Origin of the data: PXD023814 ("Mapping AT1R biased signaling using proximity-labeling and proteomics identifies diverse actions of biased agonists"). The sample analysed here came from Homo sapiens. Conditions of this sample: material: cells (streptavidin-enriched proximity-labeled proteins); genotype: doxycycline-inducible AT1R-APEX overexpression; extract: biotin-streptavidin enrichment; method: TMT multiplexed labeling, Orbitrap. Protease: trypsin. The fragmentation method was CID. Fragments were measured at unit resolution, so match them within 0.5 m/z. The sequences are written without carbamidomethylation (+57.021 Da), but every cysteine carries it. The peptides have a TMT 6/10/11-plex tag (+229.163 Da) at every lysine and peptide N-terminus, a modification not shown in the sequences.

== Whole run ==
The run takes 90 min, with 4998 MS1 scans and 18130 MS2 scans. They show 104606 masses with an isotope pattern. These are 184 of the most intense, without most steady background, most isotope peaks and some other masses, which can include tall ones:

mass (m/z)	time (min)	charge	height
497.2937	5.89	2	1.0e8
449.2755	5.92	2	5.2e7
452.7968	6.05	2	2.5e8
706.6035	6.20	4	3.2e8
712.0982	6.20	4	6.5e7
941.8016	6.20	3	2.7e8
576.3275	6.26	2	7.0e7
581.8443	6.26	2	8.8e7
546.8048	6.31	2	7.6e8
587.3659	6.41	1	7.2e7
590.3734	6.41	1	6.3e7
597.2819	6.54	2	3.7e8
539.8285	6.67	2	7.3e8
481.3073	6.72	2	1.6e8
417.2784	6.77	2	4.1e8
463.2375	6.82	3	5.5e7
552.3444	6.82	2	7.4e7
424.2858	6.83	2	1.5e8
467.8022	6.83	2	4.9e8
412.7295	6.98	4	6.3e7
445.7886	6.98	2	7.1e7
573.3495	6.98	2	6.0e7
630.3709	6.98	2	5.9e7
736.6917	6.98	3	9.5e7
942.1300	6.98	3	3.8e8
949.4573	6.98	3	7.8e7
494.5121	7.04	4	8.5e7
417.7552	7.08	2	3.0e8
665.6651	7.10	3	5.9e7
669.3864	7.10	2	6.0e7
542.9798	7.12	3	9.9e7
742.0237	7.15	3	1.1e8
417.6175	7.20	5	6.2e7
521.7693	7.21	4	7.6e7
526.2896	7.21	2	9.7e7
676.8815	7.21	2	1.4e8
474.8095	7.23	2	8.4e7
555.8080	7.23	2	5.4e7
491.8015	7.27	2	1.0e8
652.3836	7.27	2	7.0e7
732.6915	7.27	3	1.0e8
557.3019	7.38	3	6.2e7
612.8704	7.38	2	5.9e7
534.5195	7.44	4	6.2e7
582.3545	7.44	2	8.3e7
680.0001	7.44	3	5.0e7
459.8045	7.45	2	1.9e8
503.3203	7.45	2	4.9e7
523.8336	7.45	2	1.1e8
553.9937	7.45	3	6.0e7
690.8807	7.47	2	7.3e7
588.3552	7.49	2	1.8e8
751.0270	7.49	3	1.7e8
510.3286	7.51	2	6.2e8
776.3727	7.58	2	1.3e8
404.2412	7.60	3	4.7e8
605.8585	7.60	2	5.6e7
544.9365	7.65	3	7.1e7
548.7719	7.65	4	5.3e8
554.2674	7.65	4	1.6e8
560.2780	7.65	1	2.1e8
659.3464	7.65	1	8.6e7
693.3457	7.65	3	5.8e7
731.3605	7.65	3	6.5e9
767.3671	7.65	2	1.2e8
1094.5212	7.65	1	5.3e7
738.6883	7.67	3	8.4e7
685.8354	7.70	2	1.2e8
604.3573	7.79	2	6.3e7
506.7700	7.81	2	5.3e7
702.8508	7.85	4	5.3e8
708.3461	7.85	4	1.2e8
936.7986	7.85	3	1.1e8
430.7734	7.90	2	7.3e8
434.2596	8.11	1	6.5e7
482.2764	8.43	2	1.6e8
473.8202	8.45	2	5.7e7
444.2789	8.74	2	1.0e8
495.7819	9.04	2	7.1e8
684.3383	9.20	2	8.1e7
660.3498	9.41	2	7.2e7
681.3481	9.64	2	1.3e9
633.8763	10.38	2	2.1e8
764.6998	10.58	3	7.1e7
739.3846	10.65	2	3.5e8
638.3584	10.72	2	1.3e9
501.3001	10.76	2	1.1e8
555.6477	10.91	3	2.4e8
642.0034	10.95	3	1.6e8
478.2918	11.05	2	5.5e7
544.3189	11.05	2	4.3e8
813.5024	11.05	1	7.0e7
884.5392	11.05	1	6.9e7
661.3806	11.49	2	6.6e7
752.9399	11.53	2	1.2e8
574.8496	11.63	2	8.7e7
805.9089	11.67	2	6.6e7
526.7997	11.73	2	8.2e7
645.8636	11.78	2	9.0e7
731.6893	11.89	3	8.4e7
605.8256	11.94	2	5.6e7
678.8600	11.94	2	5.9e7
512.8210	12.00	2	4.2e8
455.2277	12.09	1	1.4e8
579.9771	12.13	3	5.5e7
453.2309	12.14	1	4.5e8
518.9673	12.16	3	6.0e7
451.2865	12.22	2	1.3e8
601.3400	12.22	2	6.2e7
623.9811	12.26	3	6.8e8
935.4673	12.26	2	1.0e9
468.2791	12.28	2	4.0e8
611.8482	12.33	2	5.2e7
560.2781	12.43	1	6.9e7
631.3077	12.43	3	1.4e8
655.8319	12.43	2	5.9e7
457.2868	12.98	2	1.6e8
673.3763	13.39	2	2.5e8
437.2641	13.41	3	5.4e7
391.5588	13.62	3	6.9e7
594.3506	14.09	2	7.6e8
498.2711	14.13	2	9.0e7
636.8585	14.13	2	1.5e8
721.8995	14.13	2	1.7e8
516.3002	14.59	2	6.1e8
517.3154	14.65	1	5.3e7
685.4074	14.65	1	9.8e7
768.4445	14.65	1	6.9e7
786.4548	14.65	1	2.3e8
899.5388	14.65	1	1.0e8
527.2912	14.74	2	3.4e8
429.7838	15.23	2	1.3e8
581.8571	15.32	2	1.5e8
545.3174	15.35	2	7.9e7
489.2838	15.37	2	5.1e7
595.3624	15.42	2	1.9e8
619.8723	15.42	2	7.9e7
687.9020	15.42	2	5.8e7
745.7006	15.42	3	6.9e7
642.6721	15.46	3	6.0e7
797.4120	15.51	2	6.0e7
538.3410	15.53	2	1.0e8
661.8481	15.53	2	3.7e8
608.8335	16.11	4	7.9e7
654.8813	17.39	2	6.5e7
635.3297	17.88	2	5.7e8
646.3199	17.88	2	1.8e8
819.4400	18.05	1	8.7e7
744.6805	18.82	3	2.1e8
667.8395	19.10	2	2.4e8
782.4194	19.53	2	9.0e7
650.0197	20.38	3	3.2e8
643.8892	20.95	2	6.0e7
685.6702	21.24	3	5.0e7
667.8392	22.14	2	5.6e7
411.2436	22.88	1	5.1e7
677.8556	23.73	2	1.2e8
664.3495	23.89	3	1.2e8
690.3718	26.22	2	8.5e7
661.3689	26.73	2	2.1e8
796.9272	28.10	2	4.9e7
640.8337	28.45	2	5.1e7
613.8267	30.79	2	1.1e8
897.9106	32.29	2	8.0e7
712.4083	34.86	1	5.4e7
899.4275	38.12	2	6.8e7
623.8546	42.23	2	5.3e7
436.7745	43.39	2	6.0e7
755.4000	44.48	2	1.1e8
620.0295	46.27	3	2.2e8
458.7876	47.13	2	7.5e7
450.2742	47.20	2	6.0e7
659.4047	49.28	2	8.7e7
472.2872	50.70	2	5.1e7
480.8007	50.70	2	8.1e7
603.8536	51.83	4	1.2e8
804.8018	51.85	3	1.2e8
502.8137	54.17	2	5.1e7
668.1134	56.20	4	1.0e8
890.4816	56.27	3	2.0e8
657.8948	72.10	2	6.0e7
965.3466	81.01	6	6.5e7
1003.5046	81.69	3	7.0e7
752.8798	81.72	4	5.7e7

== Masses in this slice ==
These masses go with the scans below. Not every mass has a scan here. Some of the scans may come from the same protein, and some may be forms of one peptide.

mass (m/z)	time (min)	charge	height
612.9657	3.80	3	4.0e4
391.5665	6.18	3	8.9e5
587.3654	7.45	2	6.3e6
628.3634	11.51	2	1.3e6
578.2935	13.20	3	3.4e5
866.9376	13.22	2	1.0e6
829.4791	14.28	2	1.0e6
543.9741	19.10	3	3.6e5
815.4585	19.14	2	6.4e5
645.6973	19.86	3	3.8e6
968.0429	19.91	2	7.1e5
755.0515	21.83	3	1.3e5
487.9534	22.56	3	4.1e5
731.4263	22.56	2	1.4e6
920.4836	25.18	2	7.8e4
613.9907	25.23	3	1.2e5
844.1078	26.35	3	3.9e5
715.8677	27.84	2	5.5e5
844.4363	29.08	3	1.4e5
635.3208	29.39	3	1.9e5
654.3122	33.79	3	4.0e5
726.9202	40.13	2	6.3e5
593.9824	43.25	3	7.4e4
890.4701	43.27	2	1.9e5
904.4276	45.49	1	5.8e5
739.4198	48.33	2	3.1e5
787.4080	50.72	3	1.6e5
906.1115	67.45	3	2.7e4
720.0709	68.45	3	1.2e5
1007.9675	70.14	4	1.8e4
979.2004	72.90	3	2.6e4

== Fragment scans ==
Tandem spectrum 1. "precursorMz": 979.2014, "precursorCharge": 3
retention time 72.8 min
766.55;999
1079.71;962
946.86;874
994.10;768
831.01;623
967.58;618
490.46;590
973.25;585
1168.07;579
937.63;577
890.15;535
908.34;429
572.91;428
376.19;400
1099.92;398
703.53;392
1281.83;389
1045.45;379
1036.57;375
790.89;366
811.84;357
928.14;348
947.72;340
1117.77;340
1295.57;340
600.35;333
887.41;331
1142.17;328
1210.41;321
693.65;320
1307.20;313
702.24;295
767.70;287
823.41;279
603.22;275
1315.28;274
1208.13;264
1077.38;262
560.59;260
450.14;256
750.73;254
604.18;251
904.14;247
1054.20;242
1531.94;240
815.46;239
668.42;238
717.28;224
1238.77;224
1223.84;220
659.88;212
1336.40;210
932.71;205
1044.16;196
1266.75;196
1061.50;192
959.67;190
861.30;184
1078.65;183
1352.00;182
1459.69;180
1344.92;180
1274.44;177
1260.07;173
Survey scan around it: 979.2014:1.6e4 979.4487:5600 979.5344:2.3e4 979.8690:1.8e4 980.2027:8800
Putative peptide: LTQTSSTEQLNVLETETEVLNK, probable
Explained peaks: 376.19: y1 | 490.46: y2 | 659.88: b10²⁺ | 702.24: y4 | 717.28: b11²⁺ | 766.55: b12²⁺ | 823.41: b13²⁺ | 887.41: b14²⁺ | 932.71: y6 | 973.25: precursor-H2O³⁺ | 1044.16: b17-H2O²⁺ | 1045.45: y16²⁺ | 1061.50: y7 | 1077.38: b8 | 1117.77: b18²⁺ | 1223.84: b20²⁺ | 1531.94: b12

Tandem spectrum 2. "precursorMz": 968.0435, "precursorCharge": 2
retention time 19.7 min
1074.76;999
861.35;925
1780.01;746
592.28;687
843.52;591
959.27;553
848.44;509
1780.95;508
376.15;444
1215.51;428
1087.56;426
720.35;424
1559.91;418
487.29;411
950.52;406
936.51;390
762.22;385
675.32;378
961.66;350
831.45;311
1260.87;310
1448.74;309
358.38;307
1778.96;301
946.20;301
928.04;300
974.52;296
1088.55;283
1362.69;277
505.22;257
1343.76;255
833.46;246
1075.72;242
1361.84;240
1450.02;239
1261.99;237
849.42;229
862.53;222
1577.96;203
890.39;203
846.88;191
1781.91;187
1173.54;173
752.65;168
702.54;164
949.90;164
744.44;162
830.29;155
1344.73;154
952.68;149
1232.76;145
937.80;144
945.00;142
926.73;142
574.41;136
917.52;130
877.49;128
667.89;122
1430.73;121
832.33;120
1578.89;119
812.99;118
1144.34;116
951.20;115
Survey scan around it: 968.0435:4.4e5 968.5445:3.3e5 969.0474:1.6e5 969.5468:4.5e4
Putative peptide: QESTSVLLQQSEK, secure
Explained peaks: 358.38: b1 | 376.15: y1 | 487.29: b2 | 505.22: y2 | 574.41: b3 or y3-H2O | 592.28: y3 | 675.32: b4 | 720.35: y4 | 744.44: b5-H2O | 762.22: b5 | 830.29: y5-H2O | 848.44: y5 | 849.42: y5 isotope | 861.35: b6 | 862.53: b6 isotope | 959.27: precursor-H2O²⁺ | 961.66: y6 | 974.52: b7 | 1074.76: y7 | 1075.72: y7 isotope | 1087.56: b8 | 1088.55: b8 isotope | 1173.54: y8 | 1215.51: b9 | 1260.87: y9 | 1261.99: y9 isotope | 1343.76: b10 | 1344.73: b10 isotope | 1361.84: y10 | 1430.73: b11 | 1448.74: y11 | 1559.91: b12 | 1577.96: y12 | 1578.89: y12 isotope

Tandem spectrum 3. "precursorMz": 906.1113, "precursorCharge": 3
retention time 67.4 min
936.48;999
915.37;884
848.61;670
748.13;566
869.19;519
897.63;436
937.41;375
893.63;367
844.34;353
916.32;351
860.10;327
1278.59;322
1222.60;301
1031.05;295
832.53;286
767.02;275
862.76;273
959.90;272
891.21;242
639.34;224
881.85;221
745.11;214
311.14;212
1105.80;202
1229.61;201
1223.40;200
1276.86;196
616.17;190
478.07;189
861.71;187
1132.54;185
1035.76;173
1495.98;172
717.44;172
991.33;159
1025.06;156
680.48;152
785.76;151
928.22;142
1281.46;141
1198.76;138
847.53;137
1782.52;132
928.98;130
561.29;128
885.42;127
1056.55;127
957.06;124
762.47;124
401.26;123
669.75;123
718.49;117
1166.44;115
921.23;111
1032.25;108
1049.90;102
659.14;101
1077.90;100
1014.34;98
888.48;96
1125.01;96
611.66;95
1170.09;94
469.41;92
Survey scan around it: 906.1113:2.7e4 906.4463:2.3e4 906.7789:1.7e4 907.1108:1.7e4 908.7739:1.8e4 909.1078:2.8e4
Putative peptide: DAAEEVAPPLPM(+15.99)GASVPSIDSMMR, probable
Explained peaks: 616.17: b4 | 639.34: y5 | 745.11: b5 | 748.13: y14²⁺ | 762.47: b13²⁺ | 832.53: b15-H2O²⁺ | 844.34: b6 | 881.85: b16-H2O²⁺ | 891.21: b16²⁺ | 915.37: b7 | 916.32: b7 isotope | 936.48: y8 | 937.41: y8 isotope | 1222.60: b10 | 1223.40: b10 isotope

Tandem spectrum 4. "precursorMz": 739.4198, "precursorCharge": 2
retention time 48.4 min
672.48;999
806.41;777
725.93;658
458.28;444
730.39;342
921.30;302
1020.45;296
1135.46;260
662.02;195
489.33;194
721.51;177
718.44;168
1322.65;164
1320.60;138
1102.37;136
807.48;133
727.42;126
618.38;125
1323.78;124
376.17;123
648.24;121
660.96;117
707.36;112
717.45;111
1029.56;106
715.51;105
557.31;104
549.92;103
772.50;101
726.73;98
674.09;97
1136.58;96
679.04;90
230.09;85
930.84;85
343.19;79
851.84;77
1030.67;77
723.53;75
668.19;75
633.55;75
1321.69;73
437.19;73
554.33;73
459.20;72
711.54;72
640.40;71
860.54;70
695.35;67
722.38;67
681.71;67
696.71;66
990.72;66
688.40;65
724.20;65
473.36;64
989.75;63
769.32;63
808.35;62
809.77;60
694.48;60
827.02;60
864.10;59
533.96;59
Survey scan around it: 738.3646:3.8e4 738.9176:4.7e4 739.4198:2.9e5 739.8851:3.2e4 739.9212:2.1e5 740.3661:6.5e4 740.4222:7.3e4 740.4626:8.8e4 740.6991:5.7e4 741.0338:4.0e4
Putative peptide: IDVDGMELK, secure
Explained peaks: 343.19: b1 | 376.17: y1 | 458.28: b2 | 459.20: b2 isotope | 489.33: y2 | 557.31: b3 | 618.38: y3 | 672.48: b4 | 730.39: precursor-H2O²⁺ | 806.41: y5 | 807.48: y5 isotope | 860.54: b6 | 921.30: y6 | 1020.45: y7 | 1102.37: b8 | 1135.46: y8 | 1136.58: y8 isotope

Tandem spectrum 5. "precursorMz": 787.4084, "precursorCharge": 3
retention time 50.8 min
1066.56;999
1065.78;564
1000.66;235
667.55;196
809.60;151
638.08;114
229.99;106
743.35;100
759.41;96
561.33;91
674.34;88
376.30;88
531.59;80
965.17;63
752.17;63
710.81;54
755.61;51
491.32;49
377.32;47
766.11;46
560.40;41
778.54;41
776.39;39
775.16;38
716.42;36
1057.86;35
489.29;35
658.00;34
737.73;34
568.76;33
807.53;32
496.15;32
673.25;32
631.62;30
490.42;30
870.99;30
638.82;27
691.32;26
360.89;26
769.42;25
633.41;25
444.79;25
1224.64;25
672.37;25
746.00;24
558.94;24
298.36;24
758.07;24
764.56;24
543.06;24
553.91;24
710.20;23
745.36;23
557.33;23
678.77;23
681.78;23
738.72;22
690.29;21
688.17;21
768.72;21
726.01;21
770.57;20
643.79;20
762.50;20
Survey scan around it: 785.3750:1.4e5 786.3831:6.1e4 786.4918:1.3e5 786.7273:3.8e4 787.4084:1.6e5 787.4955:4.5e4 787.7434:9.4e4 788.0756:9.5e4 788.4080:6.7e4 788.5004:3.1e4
Putative peptide: ERESFLAPSSGVQPTLAMPN, probable
Explained peaks: 229.99: y2 | 531.59: b7²⁺ | 667.55: b10²⁺ | 743.35: y7 | 745.36: b12²⁺ | 809.60: b13²⁺ | 965.17: b16²⁺ | 1000.66: b17²⁺ | 1065.78: b18²⁺

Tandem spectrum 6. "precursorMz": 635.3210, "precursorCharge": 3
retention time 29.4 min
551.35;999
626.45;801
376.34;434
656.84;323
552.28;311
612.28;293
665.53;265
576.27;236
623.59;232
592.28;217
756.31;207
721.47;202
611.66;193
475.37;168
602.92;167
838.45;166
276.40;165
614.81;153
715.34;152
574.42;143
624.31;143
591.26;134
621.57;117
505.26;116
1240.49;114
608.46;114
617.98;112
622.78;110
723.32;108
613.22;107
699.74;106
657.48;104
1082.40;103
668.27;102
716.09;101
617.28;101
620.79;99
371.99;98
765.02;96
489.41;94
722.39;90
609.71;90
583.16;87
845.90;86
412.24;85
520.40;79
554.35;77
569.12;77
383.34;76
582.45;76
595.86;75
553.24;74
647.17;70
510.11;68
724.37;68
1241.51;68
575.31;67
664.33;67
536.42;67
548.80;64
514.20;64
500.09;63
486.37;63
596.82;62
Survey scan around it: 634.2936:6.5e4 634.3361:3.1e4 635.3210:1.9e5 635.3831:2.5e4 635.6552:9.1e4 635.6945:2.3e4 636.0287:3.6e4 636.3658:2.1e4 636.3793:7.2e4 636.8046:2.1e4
Putative peptide: FQAFDEDTGLPAHAR, secure
Explained peaks: 276.40: y5²⁺ | 383.34: y3 | 505.26: b2 | 510.11: y14³⁺ | 551.35: y5 | 552.28: y5 isotope | 576.27: b3 | 582.45: y11-H2O²⁺ | 591.26: y11²⁺ | 592.28: b8²⁺ | 620.79: b9²⁺ | 664.33: y6 | 668.27: b10-H2O²⁺ | 721.47: y7 | 722.39: y7 isotope | 723.32: b4 | 838.45: b5 | 1082.40: b7 | 1240.49: b9 | 1241.51: b9 isotope

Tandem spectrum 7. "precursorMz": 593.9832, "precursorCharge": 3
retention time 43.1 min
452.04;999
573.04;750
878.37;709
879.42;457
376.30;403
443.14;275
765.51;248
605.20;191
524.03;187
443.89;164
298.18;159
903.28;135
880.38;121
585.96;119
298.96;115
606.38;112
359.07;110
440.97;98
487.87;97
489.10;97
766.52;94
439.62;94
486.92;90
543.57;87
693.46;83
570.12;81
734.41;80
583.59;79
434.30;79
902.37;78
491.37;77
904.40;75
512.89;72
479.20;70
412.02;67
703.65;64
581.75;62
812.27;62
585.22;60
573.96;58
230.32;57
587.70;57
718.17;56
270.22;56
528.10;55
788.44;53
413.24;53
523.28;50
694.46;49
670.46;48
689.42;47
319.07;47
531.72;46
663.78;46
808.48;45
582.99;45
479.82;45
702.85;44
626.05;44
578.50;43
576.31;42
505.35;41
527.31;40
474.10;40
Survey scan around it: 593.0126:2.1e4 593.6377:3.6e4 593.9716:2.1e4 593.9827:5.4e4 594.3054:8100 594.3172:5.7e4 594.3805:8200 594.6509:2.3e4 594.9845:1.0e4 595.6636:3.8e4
Putative peptide: CVFELPAENDK, secure
Explained peaks: 376.30: y1 | 439.62: b5²⁺ | 452.04: y6²⁺ | 491.37: y2 | 524.03: b7²⁺ | 573.04: y8²⁺ | 605.20: y3 | 734.41: y4 | 765.51: b4 | 766.52: b4 isotope | 878.37: b5 | 879.42: b5 isotope | 902.37: y6

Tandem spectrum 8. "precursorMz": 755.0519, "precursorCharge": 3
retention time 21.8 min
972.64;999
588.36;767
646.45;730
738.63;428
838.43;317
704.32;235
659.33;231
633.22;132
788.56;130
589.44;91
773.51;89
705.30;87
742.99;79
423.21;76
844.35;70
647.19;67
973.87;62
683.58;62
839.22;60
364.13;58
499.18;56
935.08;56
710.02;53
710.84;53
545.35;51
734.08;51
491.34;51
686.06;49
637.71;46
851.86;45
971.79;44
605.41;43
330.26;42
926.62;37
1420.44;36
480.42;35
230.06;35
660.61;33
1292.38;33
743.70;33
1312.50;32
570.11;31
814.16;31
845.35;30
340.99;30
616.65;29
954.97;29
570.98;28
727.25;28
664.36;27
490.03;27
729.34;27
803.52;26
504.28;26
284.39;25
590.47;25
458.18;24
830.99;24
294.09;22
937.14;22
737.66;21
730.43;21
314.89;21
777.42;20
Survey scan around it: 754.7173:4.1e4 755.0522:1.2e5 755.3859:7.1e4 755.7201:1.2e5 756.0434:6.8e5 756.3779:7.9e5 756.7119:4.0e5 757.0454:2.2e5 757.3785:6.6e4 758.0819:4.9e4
Putative peptide: AMLNNAQPDQYEAPDK, secure
Explained peaks: 491.34: y2 | 545.35: b3 | 588.36: y3 | 589.44: y3 isotope | 646.45: y9²⁺ | 659.33: y4 or b4 | 738.63: b11²⁺ | 773.51: b5 | 788.56: y5 | 838.43: b13²⁺ | 844.35: b6 | 845.35: b6 isotope | 972.64: b7

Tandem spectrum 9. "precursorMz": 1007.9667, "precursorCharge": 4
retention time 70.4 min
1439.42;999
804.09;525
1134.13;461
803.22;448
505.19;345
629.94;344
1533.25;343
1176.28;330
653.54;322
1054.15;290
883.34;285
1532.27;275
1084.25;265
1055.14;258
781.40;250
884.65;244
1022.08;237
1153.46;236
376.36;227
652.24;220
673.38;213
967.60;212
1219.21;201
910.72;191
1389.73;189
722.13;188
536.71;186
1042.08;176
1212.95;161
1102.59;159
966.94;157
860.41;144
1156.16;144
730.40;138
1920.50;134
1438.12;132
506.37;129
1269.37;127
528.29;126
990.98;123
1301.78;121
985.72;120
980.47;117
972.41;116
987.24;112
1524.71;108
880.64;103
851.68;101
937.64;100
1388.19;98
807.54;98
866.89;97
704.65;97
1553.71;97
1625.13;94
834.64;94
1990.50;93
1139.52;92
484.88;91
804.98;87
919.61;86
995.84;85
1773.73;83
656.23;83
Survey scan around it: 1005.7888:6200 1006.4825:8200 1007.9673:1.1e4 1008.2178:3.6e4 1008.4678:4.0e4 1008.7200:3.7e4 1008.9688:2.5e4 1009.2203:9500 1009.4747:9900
Putative peptide: RVETNQDWSLM(+15.99)CPNECPGLDEVWGEEFEK, secure
Explained peaks: 376.36: y1 | 505.19: y2 | 506.37: y2 isotope | 536.71: b7²⁺ | 629.94: b8²⁺ | 652.24: y3 | 673.38: b9²⁺ | 781.40: y4 | 803.22: b11²⁺ | 883.34: b12²⁺ | 967.60: y6 | 1084.25: y16²⁺ | 1153.46: y7 | 1212.95: y18²⁺ | 1625.13: b25²⁺

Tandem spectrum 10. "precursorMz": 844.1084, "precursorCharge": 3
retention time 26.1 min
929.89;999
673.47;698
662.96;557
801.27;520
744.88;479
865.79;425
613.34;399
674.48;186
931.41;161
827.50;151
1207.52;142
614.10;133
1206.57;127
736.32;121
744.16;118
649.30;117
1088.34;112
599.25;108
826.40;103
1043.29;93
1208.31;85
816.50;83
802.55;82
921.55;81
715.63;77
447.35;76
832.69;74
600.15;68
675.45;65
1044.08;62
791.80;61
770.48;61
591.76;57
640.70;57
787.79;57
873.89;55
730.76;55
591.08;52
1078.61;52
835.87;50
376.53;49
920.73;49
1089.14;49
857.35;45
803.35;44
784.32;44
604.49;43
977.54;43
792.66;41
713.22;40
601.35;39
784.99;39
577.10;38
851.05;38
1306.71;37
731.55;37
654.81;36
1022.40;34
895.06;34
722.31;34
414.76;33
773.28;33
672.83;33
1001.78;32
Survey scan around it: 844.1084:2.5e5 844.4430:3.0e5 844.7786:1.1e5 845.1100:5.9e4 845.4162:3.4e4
Putative peptide: SNVCINGNHVYLEQPEAK, secure
Explained peaks: 447.35: y2 | 613.34: b9²⁺ | 662.96: b10²⁺ | 673.47: y4 | 674.48: y4 isotope | 744.16: b11²⁺ | 784.32: y5-NH3 | 801.27: y5 | 865.79: b13²⁺ | 929.89: b14²⁺ | 1043.29: y7 | 1088.34: b8 | 1206.57: y8 | 1207.52: b9-H2O

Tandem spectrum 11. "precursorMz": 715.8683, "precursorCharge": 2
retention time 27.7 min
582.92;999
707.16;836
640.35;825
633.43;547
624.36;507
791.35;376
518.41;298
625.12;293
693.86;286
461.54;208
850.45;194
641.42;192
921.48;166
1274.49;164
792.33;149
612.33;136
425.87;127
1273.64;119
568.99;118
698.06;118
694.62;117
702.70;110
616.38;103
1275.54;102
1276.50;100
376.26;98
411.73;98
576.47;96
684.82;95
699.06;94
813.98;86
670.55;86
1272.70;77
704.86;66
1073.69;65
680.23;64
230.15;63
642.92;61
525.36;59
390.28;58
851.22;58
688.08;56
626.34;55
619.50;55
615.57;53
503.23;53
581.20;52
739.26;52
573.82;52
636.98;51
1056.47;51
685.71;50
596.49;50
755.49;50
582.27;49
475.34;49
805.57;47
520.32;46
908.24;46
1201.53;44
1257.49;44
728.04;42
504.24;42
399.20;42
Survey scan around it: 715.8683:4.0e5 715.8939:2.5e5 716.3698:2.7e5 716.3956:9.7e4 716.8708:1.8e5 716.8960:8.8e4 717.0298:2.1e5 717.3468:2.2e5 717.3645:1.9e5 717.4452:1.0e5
Putative peptide: CLHPLANETF, secure
Explained peaks: 390.28: b1 | 425.87: b5²⁺ | 475.34: a2 | 503.23: b2 | 518.41: b7²⁺ | 581.20: y5 | 582.92: b8²⁺ | 612.33: a3 | 624.36: b9-H2O²⁺ | 633.43: b9²⁺ | 640.35: b3 | 641.42: b3 isotope | 707.16: precursor-H2O²⁺ | 791.35: y7 | 792.33: y7 isotope | 850.45: b5 | 921.48: b6

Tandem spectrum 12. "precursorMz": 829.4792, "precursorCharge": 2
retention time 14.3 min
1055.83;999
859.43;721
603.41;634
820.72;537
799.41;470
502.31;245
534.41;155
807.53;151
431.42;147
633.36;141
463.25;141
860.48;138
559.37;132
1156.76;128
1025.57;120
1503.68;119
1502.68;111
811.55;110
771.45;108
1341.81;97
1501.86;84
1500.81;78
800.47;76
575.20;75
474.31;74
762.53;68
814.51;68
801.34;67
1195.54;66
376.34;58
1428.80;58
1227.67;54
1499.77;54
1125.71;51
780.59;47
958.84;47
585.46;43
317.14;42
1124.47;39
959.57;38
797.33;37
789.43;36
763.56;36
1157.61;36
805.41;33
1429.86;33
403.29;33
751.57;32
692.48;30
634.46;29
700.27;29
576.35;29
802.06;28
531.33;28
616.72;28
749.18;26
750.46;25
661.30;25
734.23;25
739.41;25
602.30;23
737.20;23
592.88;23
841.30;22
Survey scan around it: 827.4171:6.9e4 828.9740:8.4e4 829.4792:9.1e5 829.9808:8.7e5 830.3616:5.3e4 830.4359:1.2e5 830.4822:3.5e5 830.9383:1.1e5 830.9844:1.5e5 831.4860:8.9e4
Putative peptide: SNATPVPEVASK, secure
Explained peaks: 317.14: b1 | 376.34: y1 | 403.29: a2 | 431.42: b2 | 463.25: y2 | 474.31: a3 | 502.31: b3 | 534.41: y3 | 585.46: b4-H2O | 603.41: b4 | 633.36: y4 | 634.46: y4 isotope | 700.27: b5 | 762.53: y5 | 763.56: y5 isotope | 771.45: a6 | 799.41: b6 | 800.47: b6 isotope | 820.72: precursor-H2O²⁺ | 859.43: y6 | 860.48: y6 isotope | 1025.57: b8 | 1055.83: y8 | 1124.47: b9 | 1156.76: y9 | 1157.61: y9 isotope | 1195.54: b10 | 1227.67: y10 | 1341.81: y11

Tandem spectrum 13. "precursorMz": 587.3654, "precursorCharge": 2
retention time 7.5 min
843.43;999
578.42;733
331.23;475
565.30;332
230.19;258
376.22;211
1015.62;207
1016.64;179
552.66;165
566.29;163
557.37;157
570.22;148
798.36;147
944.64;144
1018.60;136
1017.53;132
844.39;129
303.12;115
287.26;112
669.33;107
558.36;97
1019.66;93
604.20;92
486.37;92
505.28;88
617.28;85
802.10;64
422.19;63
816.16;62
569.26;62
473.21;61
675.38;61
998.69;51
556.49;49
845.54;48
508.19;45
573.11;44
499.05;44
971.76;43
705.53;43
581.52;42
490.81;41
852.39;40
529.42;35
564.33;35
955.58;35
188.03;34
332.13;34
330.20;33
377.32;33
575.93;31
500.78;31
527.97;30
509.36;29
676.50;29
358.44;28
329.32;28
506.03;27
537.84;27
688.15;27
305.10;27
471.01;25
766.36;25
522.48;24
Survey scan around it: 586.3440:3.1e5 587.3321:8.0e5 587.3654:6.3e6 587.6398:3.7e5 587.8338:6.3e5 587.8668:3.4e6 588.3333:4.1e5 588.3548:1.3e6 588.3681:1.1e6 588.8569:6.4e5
Putative peptide: TPAAVEK, secure
Explained peaks: 303.12: a1 | 331.23: b1 | 376.22: y1 | 377.32: y1 isotope | 422.19: y6²⁺ | 505.28: y2 | 570.22: b4 | 578.42: precursor-H2O²⁺ | 604.20: y3 | 669.33: b5 | 675.38: y4 | 676.50: y4 isotope | 798.36: b6 | 843.43: y6 | 844.39: y6 isotope

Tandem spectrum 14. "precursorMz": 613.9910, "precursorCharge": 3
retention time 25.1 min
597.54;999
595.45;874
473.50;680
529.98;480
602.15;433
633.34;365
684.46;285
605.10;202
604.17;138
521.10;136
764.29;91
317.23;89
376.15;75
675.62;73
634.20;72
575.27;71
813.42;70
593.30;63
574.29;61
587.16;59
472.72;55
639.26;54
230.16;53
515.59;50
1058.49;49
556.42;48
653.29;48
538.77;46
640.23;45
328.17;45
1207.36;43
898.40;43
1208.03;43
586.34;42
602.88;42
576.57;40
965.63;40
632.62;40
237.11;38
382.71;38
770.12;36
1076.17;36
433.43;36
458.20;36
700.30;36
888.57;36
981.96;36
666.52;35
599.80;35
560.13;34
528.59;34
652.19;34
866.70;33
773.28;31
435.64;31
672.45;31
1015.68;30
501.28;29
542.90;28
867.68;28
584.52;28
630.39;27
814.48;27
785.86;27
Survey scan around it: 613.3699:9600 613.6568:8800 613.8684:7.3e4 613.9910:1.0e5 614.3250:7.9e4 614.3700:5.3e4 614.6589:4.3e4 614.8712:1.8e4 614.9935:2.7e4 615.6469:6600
Putative peptide: TVEITDSTMCPK, secure
Explained peaks: 317.23: y3²⁺ | 376.15: y1 | 473.50: y2 | 529.98: b8-H2O²⁺ | 538.77: b8²⁺ | 595.45: b9-H2O²⁺ | 604.17: b9²⁺ | 633.34: y3 | 634.20: y3 isotope | 672.45: b4 | 684.46: b10²⁺ | 764.29: y4 | 773.28: b5 | 888.57: b6

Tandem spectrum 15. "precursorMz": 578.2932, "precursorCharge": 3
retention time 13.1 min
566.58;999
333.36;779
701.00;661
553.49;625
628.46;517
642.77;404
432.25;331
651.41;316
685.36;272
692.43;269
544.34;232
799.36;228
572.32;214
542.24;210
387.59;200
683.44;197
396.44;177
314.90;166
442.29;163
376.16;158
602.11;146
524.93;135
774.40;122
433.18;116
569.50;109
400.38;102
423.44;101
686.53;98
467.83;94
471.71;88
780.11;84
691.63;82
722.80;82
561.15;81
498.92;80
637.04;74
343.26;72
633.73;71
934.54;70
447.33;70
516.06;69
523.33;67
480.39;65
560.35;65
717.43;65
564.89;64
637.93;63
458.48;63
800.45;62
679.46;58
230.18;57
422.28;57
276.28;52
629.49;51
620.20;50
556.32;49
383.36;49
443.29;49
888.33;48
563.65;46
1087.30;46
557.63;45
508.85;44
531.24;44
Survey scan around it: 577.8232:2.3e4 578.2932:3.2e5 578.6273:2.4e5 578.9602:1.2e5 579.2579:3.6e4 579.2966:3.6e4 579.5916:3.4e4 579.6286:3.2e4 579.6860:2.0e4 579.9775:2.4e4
Putative peptide: VICDGCNGPVVGTR, secure
Explained peaks: 276.28: y2 | 314.90: y6²⁺ | 333.36: y3 | 343.26: y7²⁺ | 400.38: y8²⁺ | 432.25: y4 | 433.18: y4 isotope | 442.29: b2 | 443.29: b2 isotope | 471.71: y9-NH3²⁺ or y9-H2O²⁺ | 480.39: y9²⁺ | 508.85: y10²⁺ | 524.93: b7²⁺ | 531.24: y5 | 544.34: b8-H2O²⁺ | 553.49: b8²⁺ | 566.58: y11²⁺ | 572.32: precursor-H2O³⁺ | 628.46: y6 | 629.49: y6 isotope | 651.41: b10²⁺ | 685.36: y7 | 686.53: y7 isotope | 701.00: b11²⁺ | 717.43: b4 | 774.40: b5 | 780.11: b13²⁺ | 799.36: y8 | 800.45: y8 isotope | 934.54: b6

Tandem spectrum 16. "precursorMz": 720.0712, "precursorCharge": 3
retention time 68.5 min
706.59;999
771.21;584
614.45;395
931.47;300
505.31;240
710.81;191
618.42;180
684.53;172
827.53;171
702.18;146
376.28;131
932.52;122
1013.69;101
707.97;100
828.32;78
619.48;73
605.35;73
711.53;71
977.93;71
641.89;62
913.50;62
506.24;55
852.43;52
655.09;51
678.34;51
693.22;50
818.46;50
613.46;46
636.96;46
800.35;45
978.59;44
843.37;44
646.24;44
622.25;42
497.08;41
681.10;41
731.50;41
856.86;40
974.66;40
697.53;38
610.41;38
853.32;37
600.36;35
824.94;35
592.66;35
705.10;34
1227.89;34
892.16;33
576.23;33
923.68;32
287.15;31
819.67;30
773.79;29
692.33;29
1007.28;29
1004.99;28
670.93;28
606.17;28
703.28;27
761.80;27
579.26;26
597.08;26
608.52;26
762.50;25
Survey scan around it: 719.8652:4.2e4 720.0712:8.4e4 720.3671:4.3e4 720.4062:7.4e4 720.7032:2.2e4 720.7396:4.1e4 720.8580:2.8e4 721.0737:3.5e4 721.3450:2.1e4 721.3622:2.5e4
Putative peptide: DIDTGSIPGVDQLIEK, probable
Explained peaks: 376.28: y1 | 505.31: y2 | 506.24: y2 isotope | 600.36: y3-H2O | 614.45: y9²⁺ | 618.42: y3 | 619.48: y3 isotope | 670.93: y10²⁺ | 771.21: b13²⁺ | 800.35: b6-H2O | 827.53: b14²⁺ | 892.16: b15²⁺ | 913.50: b7-H2O | 931.47: b7 | 932.52: b7 isotope | 974.66: y6

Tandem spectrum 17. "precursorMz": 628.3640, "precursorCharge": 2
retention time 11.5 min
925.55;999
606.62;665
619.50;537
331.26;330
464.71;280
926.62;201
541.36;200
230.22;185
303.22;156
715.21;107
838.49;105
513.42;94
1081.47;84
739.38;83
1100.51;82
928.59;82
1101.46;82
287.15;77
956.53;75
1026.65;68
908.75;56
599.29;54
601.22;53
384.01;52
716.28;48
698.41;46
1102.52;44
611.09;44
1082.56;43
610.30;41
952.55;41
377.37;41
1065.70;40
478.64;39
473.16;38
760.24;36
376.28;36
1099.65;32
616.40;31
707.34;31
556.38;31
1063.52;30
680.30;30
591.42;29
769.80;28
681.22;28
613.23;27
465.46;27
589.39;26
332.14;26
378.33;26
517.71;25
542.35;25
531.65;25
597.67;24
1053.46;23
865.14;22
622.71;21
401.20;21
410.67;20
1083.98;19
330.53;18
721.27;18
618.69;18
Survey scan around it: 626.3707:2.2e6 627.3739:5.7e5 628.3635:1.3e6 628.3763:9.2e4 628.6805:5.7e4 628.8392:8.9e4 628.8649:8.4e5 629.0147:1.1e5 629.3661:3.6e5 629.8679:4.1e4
Putative peptide: TPLPTVNER, secure
Explained peaks: 287.15: y2-NH3 | 303.22: a1 | 331.26: b1 | 401.20: y3-NH3 | 513.42: a3 | 541.36: b3 | 542.35: b3 isotope | 601.22: y5-NH3 | 619.50: precursor-H2O²⁺ | 698.41: y6-NH3 | 715.21: y6 | 716.28: y6 isotope | 721.27: b5-H2O | 739.38: b5 | 838.49: b6 | 925.55: y8 | 926.62: y8 isotope | 952.55: b7 | 1063.52: b8-H2O | 1081.47: b8 | 1082.56: b8 isotope

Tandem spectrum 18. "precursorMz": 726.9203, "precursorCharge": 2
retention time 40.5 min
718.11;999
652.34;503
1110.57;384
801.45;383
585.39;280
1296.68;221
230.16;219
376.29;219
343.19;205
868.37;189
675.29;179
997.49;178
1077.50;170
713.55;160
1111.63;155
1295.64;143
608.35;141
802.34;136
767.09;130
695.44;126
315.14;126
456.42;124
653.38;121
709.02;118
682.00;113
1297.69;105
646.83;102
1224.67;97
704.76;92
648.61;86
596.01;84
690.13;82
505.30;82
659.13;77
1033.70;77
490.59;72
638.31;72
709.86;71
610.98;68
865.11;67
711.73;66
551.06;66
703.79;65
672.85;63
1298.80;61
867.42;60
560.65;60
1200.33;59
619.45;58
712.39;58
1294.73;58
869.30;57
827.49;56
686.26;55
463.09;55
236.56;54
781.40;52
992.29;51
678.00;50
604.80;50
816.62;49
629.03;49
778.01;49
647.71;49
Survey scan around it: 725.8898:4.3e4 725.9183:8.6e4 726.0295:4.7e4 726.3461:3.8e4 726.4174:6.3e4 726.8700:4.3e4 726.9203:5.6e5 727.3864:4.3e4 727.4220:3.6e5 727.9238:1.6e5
Putative peptide: IIETDFEK, secure
Explained peaks: 315.14: a1 | 343.19: b1 | 376.29: y1 | 456.42: b2 | 505.30: y2 | 585.39: b3 | 652.34: y3 | 653.38: y3 isotope | 686.26: b4 | 718.11: precursor-H2O²⁺ | 801.45: b5 | 802.34: b5 isotope | 868.37: y5 | 869.30: y5 isotope | 997.49: y6 | 1077.50: b7 | 1110.57: y7 | 1111.63: y7 isotope

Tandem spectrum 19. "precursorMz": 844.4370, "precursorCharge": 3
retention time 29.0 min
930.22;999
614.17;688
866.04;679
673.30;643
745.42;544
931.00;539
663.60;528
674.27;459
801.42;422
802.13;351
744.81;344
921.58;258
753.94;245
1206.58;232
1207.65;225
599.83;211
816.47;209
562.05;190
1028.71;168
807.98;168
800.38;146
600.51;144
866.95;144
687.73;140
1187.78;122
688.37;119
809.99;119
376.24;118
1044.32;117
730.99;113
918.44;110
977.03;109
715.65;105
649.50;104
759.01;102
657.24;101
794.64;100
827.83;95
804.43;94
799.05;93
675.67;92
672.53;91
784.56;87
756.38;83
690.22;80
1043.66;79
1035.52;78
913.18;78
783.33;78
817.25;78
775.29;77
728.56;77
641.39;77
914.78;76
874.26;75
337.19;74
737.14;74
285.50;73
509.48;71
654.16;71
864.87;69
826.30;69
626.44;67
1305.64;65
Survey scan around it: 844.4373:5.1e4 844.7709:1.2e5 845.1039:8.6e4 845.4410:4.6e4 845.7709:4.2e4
Against scan 10, the neutral mass is about 0.99 Da heavier. Recurring here: that scan's b13²⁺, b14²⁺, y4, y5, y7 and y8.
Putative peptide: SNVCIN(+0.98)GNHVYLEQPEAK, uncertain; alternatively SNVCINGN(+0.98)HVYLEQPEAK, outside chance
These differ only in where the modification sits.
Explained peaks for the first candidate: 337.19: y4²⁺ | 376.24: y1 | 614.17: b9²⁺ | 663.60: b10²⁺ | 673.30: y4 | 690.22: b4 | 744.81: b11²⁺ | 775.29: a5 | 783.33: y5-H2O | 801.42: y5 | 864.87: y13²⁺ | 866.04: b13²⁺ | 918.44: b6 | 921.58: y14²⁺ | 930.22: b14²⁺ | 1043.66: y7 | 1206.58: y8 | 1305.64: y9

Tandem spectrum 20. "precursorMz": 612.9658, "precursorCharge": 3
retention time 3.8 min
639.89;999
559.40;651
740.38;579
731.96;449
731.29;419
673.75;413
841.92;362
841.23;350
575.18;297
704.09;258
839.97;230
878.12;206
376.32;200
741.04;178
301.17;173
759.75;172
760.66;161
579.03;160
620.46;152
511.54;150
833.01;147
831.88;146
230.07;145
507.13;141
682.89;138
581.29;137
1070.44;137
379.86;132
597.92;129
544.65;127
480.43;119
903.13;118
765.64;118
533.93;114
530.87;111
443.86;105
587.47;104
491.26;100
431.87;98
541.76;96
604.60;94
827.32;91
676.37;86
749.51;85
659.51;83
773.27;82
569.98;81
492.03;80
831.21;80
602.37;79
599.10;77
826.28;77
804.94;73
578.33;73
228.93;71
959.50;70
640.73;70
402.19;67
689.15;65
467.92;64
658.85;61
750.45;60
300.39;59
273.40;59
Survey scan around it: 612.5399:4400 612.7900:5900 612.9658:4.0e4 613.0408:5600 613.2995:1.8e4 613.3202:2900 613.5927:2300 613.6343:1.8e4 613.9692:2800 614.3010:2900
Putative peptide: AEEERDEEEDK, secure
Explained peaks: 273.40: a1 | 301.17: b1 | 376.32: y1 | 402.19: a2 | 480.43: b6²⁺ | 491.26: y2 | 544.65: b7²⁺ | 559.40: b3 | 575.18: y7²⁺ | 602.37: y3-H2O | 620.46: y3 | 639.89: y8²⁺ | 673.75: b9²⁺ | 731.29: b10²⁺ | 749.51: y4 | 959.50: b6

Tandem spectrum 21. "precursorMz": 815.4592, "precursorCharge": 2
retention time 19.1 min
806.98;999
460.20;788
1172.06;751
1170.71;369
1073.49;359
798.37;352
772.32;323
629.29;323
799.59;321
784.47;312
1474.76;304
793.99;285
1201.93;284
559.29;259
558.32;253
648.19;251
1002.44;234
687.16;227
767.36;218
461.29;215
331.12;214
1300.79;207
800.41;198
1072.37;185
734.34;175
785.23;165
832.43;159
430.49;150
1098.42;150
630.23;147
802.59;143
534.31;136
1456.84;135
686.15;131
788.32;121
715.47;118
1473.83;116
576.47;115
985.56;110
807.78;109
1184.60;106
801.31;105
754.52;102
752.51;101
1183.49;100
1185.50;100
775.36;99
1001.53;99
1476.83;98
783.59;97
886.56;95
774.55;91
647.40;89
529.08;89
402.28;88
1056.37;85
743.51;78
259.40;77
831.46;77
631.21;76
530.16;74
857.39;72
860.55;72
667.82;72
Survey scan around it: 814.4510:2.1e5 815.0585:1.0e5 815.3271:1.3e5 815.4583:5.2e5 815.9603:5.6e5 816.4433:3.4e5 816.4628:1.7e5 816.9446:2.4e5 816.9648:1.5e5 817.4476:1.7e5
Putative peptide: TVQAGLGQADALTR, secure
Explained peaks: 331.12: b1 | 402.28: a2 | 460.20: y4 | 461.29: y4 isotope | 558.32: b3 | 629.29: b4 | 630.23: b4 isotope | 686.15: b5 | 774.55: y7 | 831.46: y8 | 1001.53: y10 | 1072.37: y11 | 1170.71: b10 | 1183.49: y12-NH3

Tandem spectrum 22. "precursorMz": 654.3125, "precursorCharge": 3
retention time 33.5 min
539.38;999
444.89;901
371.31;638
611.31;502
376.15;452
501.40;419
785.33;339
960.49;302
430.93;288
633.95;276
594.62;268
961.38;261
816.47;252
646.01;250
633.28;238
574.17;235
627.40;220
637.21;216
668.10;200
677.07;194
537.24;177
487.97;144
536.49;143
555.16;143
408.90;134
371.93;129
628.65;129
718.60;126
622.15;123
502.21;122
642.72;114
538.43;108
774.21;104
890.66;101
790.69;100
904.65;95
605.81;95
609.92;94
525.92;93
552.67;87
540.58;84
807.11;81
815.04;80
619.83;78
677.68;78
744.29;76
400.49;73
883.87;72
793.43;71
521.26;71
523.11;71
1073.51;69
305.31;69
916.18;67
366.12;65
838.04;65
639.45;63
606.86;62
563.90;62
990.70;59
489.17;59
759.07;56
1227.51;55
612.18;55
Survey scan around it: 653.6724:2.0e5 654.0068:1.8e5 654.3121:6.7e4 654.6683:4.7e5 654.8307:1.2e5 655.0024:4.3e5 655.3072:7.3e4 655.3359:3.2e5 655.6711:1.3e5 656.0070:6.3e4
Putative peptide: DGSHDFIGEFTTSYR, secure
Explained peaks: 371.31: b5²⁺ | 444.89: b6²⁺ | 501.40: b7²⁺ | 537.24: y9²⁺ | 594.62: b9²⁺ | 627.40: y5 | 668.10: b10²⁺ | 718.60: b11²⁺ | 774.21: y6 | 960.49: y8 | 1073.51: y9

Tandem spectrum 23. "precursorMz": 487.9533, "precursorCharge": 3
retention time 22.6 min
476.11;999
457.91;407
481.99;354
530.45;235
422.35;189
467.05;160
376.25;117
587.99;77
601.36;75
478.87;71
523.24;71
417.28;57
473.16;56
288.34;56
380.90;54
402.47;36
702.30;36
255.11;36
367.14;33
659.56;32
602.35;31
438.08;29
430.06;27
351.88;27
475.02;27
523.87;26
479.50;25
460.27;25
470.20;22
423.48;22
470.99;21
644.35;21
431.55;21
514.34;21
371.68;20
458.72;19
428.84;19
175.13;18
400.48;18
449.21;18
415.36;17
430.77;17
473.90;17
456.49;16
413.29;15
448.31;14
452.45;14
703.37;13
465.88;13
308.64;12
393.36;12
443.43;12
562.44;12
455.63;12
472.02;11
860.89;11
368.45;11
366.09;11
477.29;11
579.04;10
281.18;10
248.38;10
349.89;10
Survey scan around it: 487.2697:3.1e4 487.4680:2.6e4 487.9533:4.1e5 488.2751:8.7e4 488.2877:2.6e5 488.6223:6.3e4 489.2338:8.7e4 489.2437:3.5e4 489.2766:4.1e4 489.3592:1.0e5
Putative peptide: TVASATTAIEIR, secure
Explained peaks: 288.34: y2 | 351.88: y6²⁺ | 380.90: b6²⁺ | 417.28: y3 | 422.35: b7-H2O²⁺ | 457.91: b8-H2O²⁺ | 467.05: b8²⁺ | 530.45: y4 | 587.99: b10²⁺ | 601.36: y5 | 602.35: y5 isotope | 644.35: b11²⁺ | 659.56: b5 | 702.30: y6 | 703.37: y6 isotope

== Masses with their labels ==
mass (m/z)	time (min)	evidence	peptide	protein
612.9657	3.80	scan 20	AEEERDEEEDK	EPB41L3
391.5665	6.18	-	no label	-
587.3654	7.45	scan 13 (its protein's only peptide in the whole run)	TPAAVEK	FAM219B (rests on one peptide)
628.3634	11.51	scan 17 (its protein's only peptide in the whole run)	TPLPTVNER	MARK3 (or a close relative) (rests on one peptide)
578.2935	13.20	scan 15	VICDGCNGPVVGTR	SQSTM1
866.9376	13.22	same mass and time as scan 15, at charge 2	VICDGCNGPVVGTR	SQSTM1
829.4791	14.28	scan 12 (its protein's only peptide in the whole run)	SNATPVPEVASK	PPP1R9A (rests on one peptide)
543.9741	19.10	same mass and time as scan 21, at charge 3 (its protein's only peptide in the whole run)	TVQAGLGQADALTR	TARBP1 (rests on one peptide)
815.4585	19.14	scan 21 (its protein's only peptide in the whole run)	TVQAGLGQADALTR	TARBP1 (rests on one peptide)
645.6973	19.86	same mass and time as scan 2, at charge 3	QESTSVLLQQSEK	DSG2
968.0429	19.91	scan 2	QESTSVLLQQSEK	DSG2
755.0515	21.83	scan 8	AMLNNAQPDQYEAPDK	TNPO1
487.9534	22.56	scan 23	TVASATTAIEIR	REPS1
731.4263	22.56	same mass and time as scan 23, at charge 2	TVASATTAIEIR	REPS1
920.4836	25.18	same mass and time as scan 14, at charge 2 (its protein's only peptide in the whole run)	TVEITDSTMCPK	FRMPD4 (rests on one peptide)
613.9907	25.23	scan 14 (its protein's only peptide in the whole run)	TVEITDSTMCPK	FRMPD4 (rests on one peptide)
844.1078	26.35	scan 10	SNVCINGNHVYLEQPEAK	RAB11FIP1
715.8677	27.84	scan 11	CLHPLANETF	FHL1
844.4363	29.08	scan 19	SNVCIN(+0.98)GNHVYLEQPEAK (site uncertain)	RAB11FIP1
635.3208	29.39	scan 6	FQAFDEDTGLPAHAR	DSG2
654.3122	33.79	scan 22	DGSHDFIGEFTTSYR	CPNE8 (or a close relative)
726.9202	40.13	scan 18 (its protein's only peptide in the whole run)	IIETDFEK	SLC39A3 (rests on one peptide)
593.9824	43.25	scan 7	CVFELPAENDK	VAPB
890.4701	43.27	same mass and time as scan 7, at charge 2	CVFELPAENDK	VAPB
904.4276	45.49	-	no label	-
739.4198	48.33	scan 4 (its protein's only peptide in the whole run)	IDVDGMELK	FGD1 (rests on one peptide)
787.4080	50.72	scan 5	ERESFLAPSSGVQPTLAMPN	DSG2
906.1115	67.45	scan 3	DAAEEVAPPLPM(+15.99)GASVPSIDSMMR	RAB11FIP1
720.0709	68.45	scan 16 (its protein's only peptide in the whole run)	DIDTGSIPGVDQLIEK	CGNL1 (rests on one peptide)
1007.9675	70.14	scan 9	RVETNQDWSLM(+15.99)CPNECPGLDEVWGEEFEK	RRM1
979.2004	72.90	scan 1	LTQTSSTEQLNVLETETEVLNK	WDR44

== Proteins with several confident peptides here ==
- Scans 2, 5 and 6: 3 peptides of Desmoglein-2 (DSG2, Q14126). These scans cover residues 413-427, 549-561 and 1018-1037 of its 1118 residues.
- Scans 3, 10 and 19: 2 peptides of Rab11 family-interacting protein 1 (RAB11FIP1, Q6WKZ4). These scans cover residues 315-332 and 766-789 of its 1283 residues.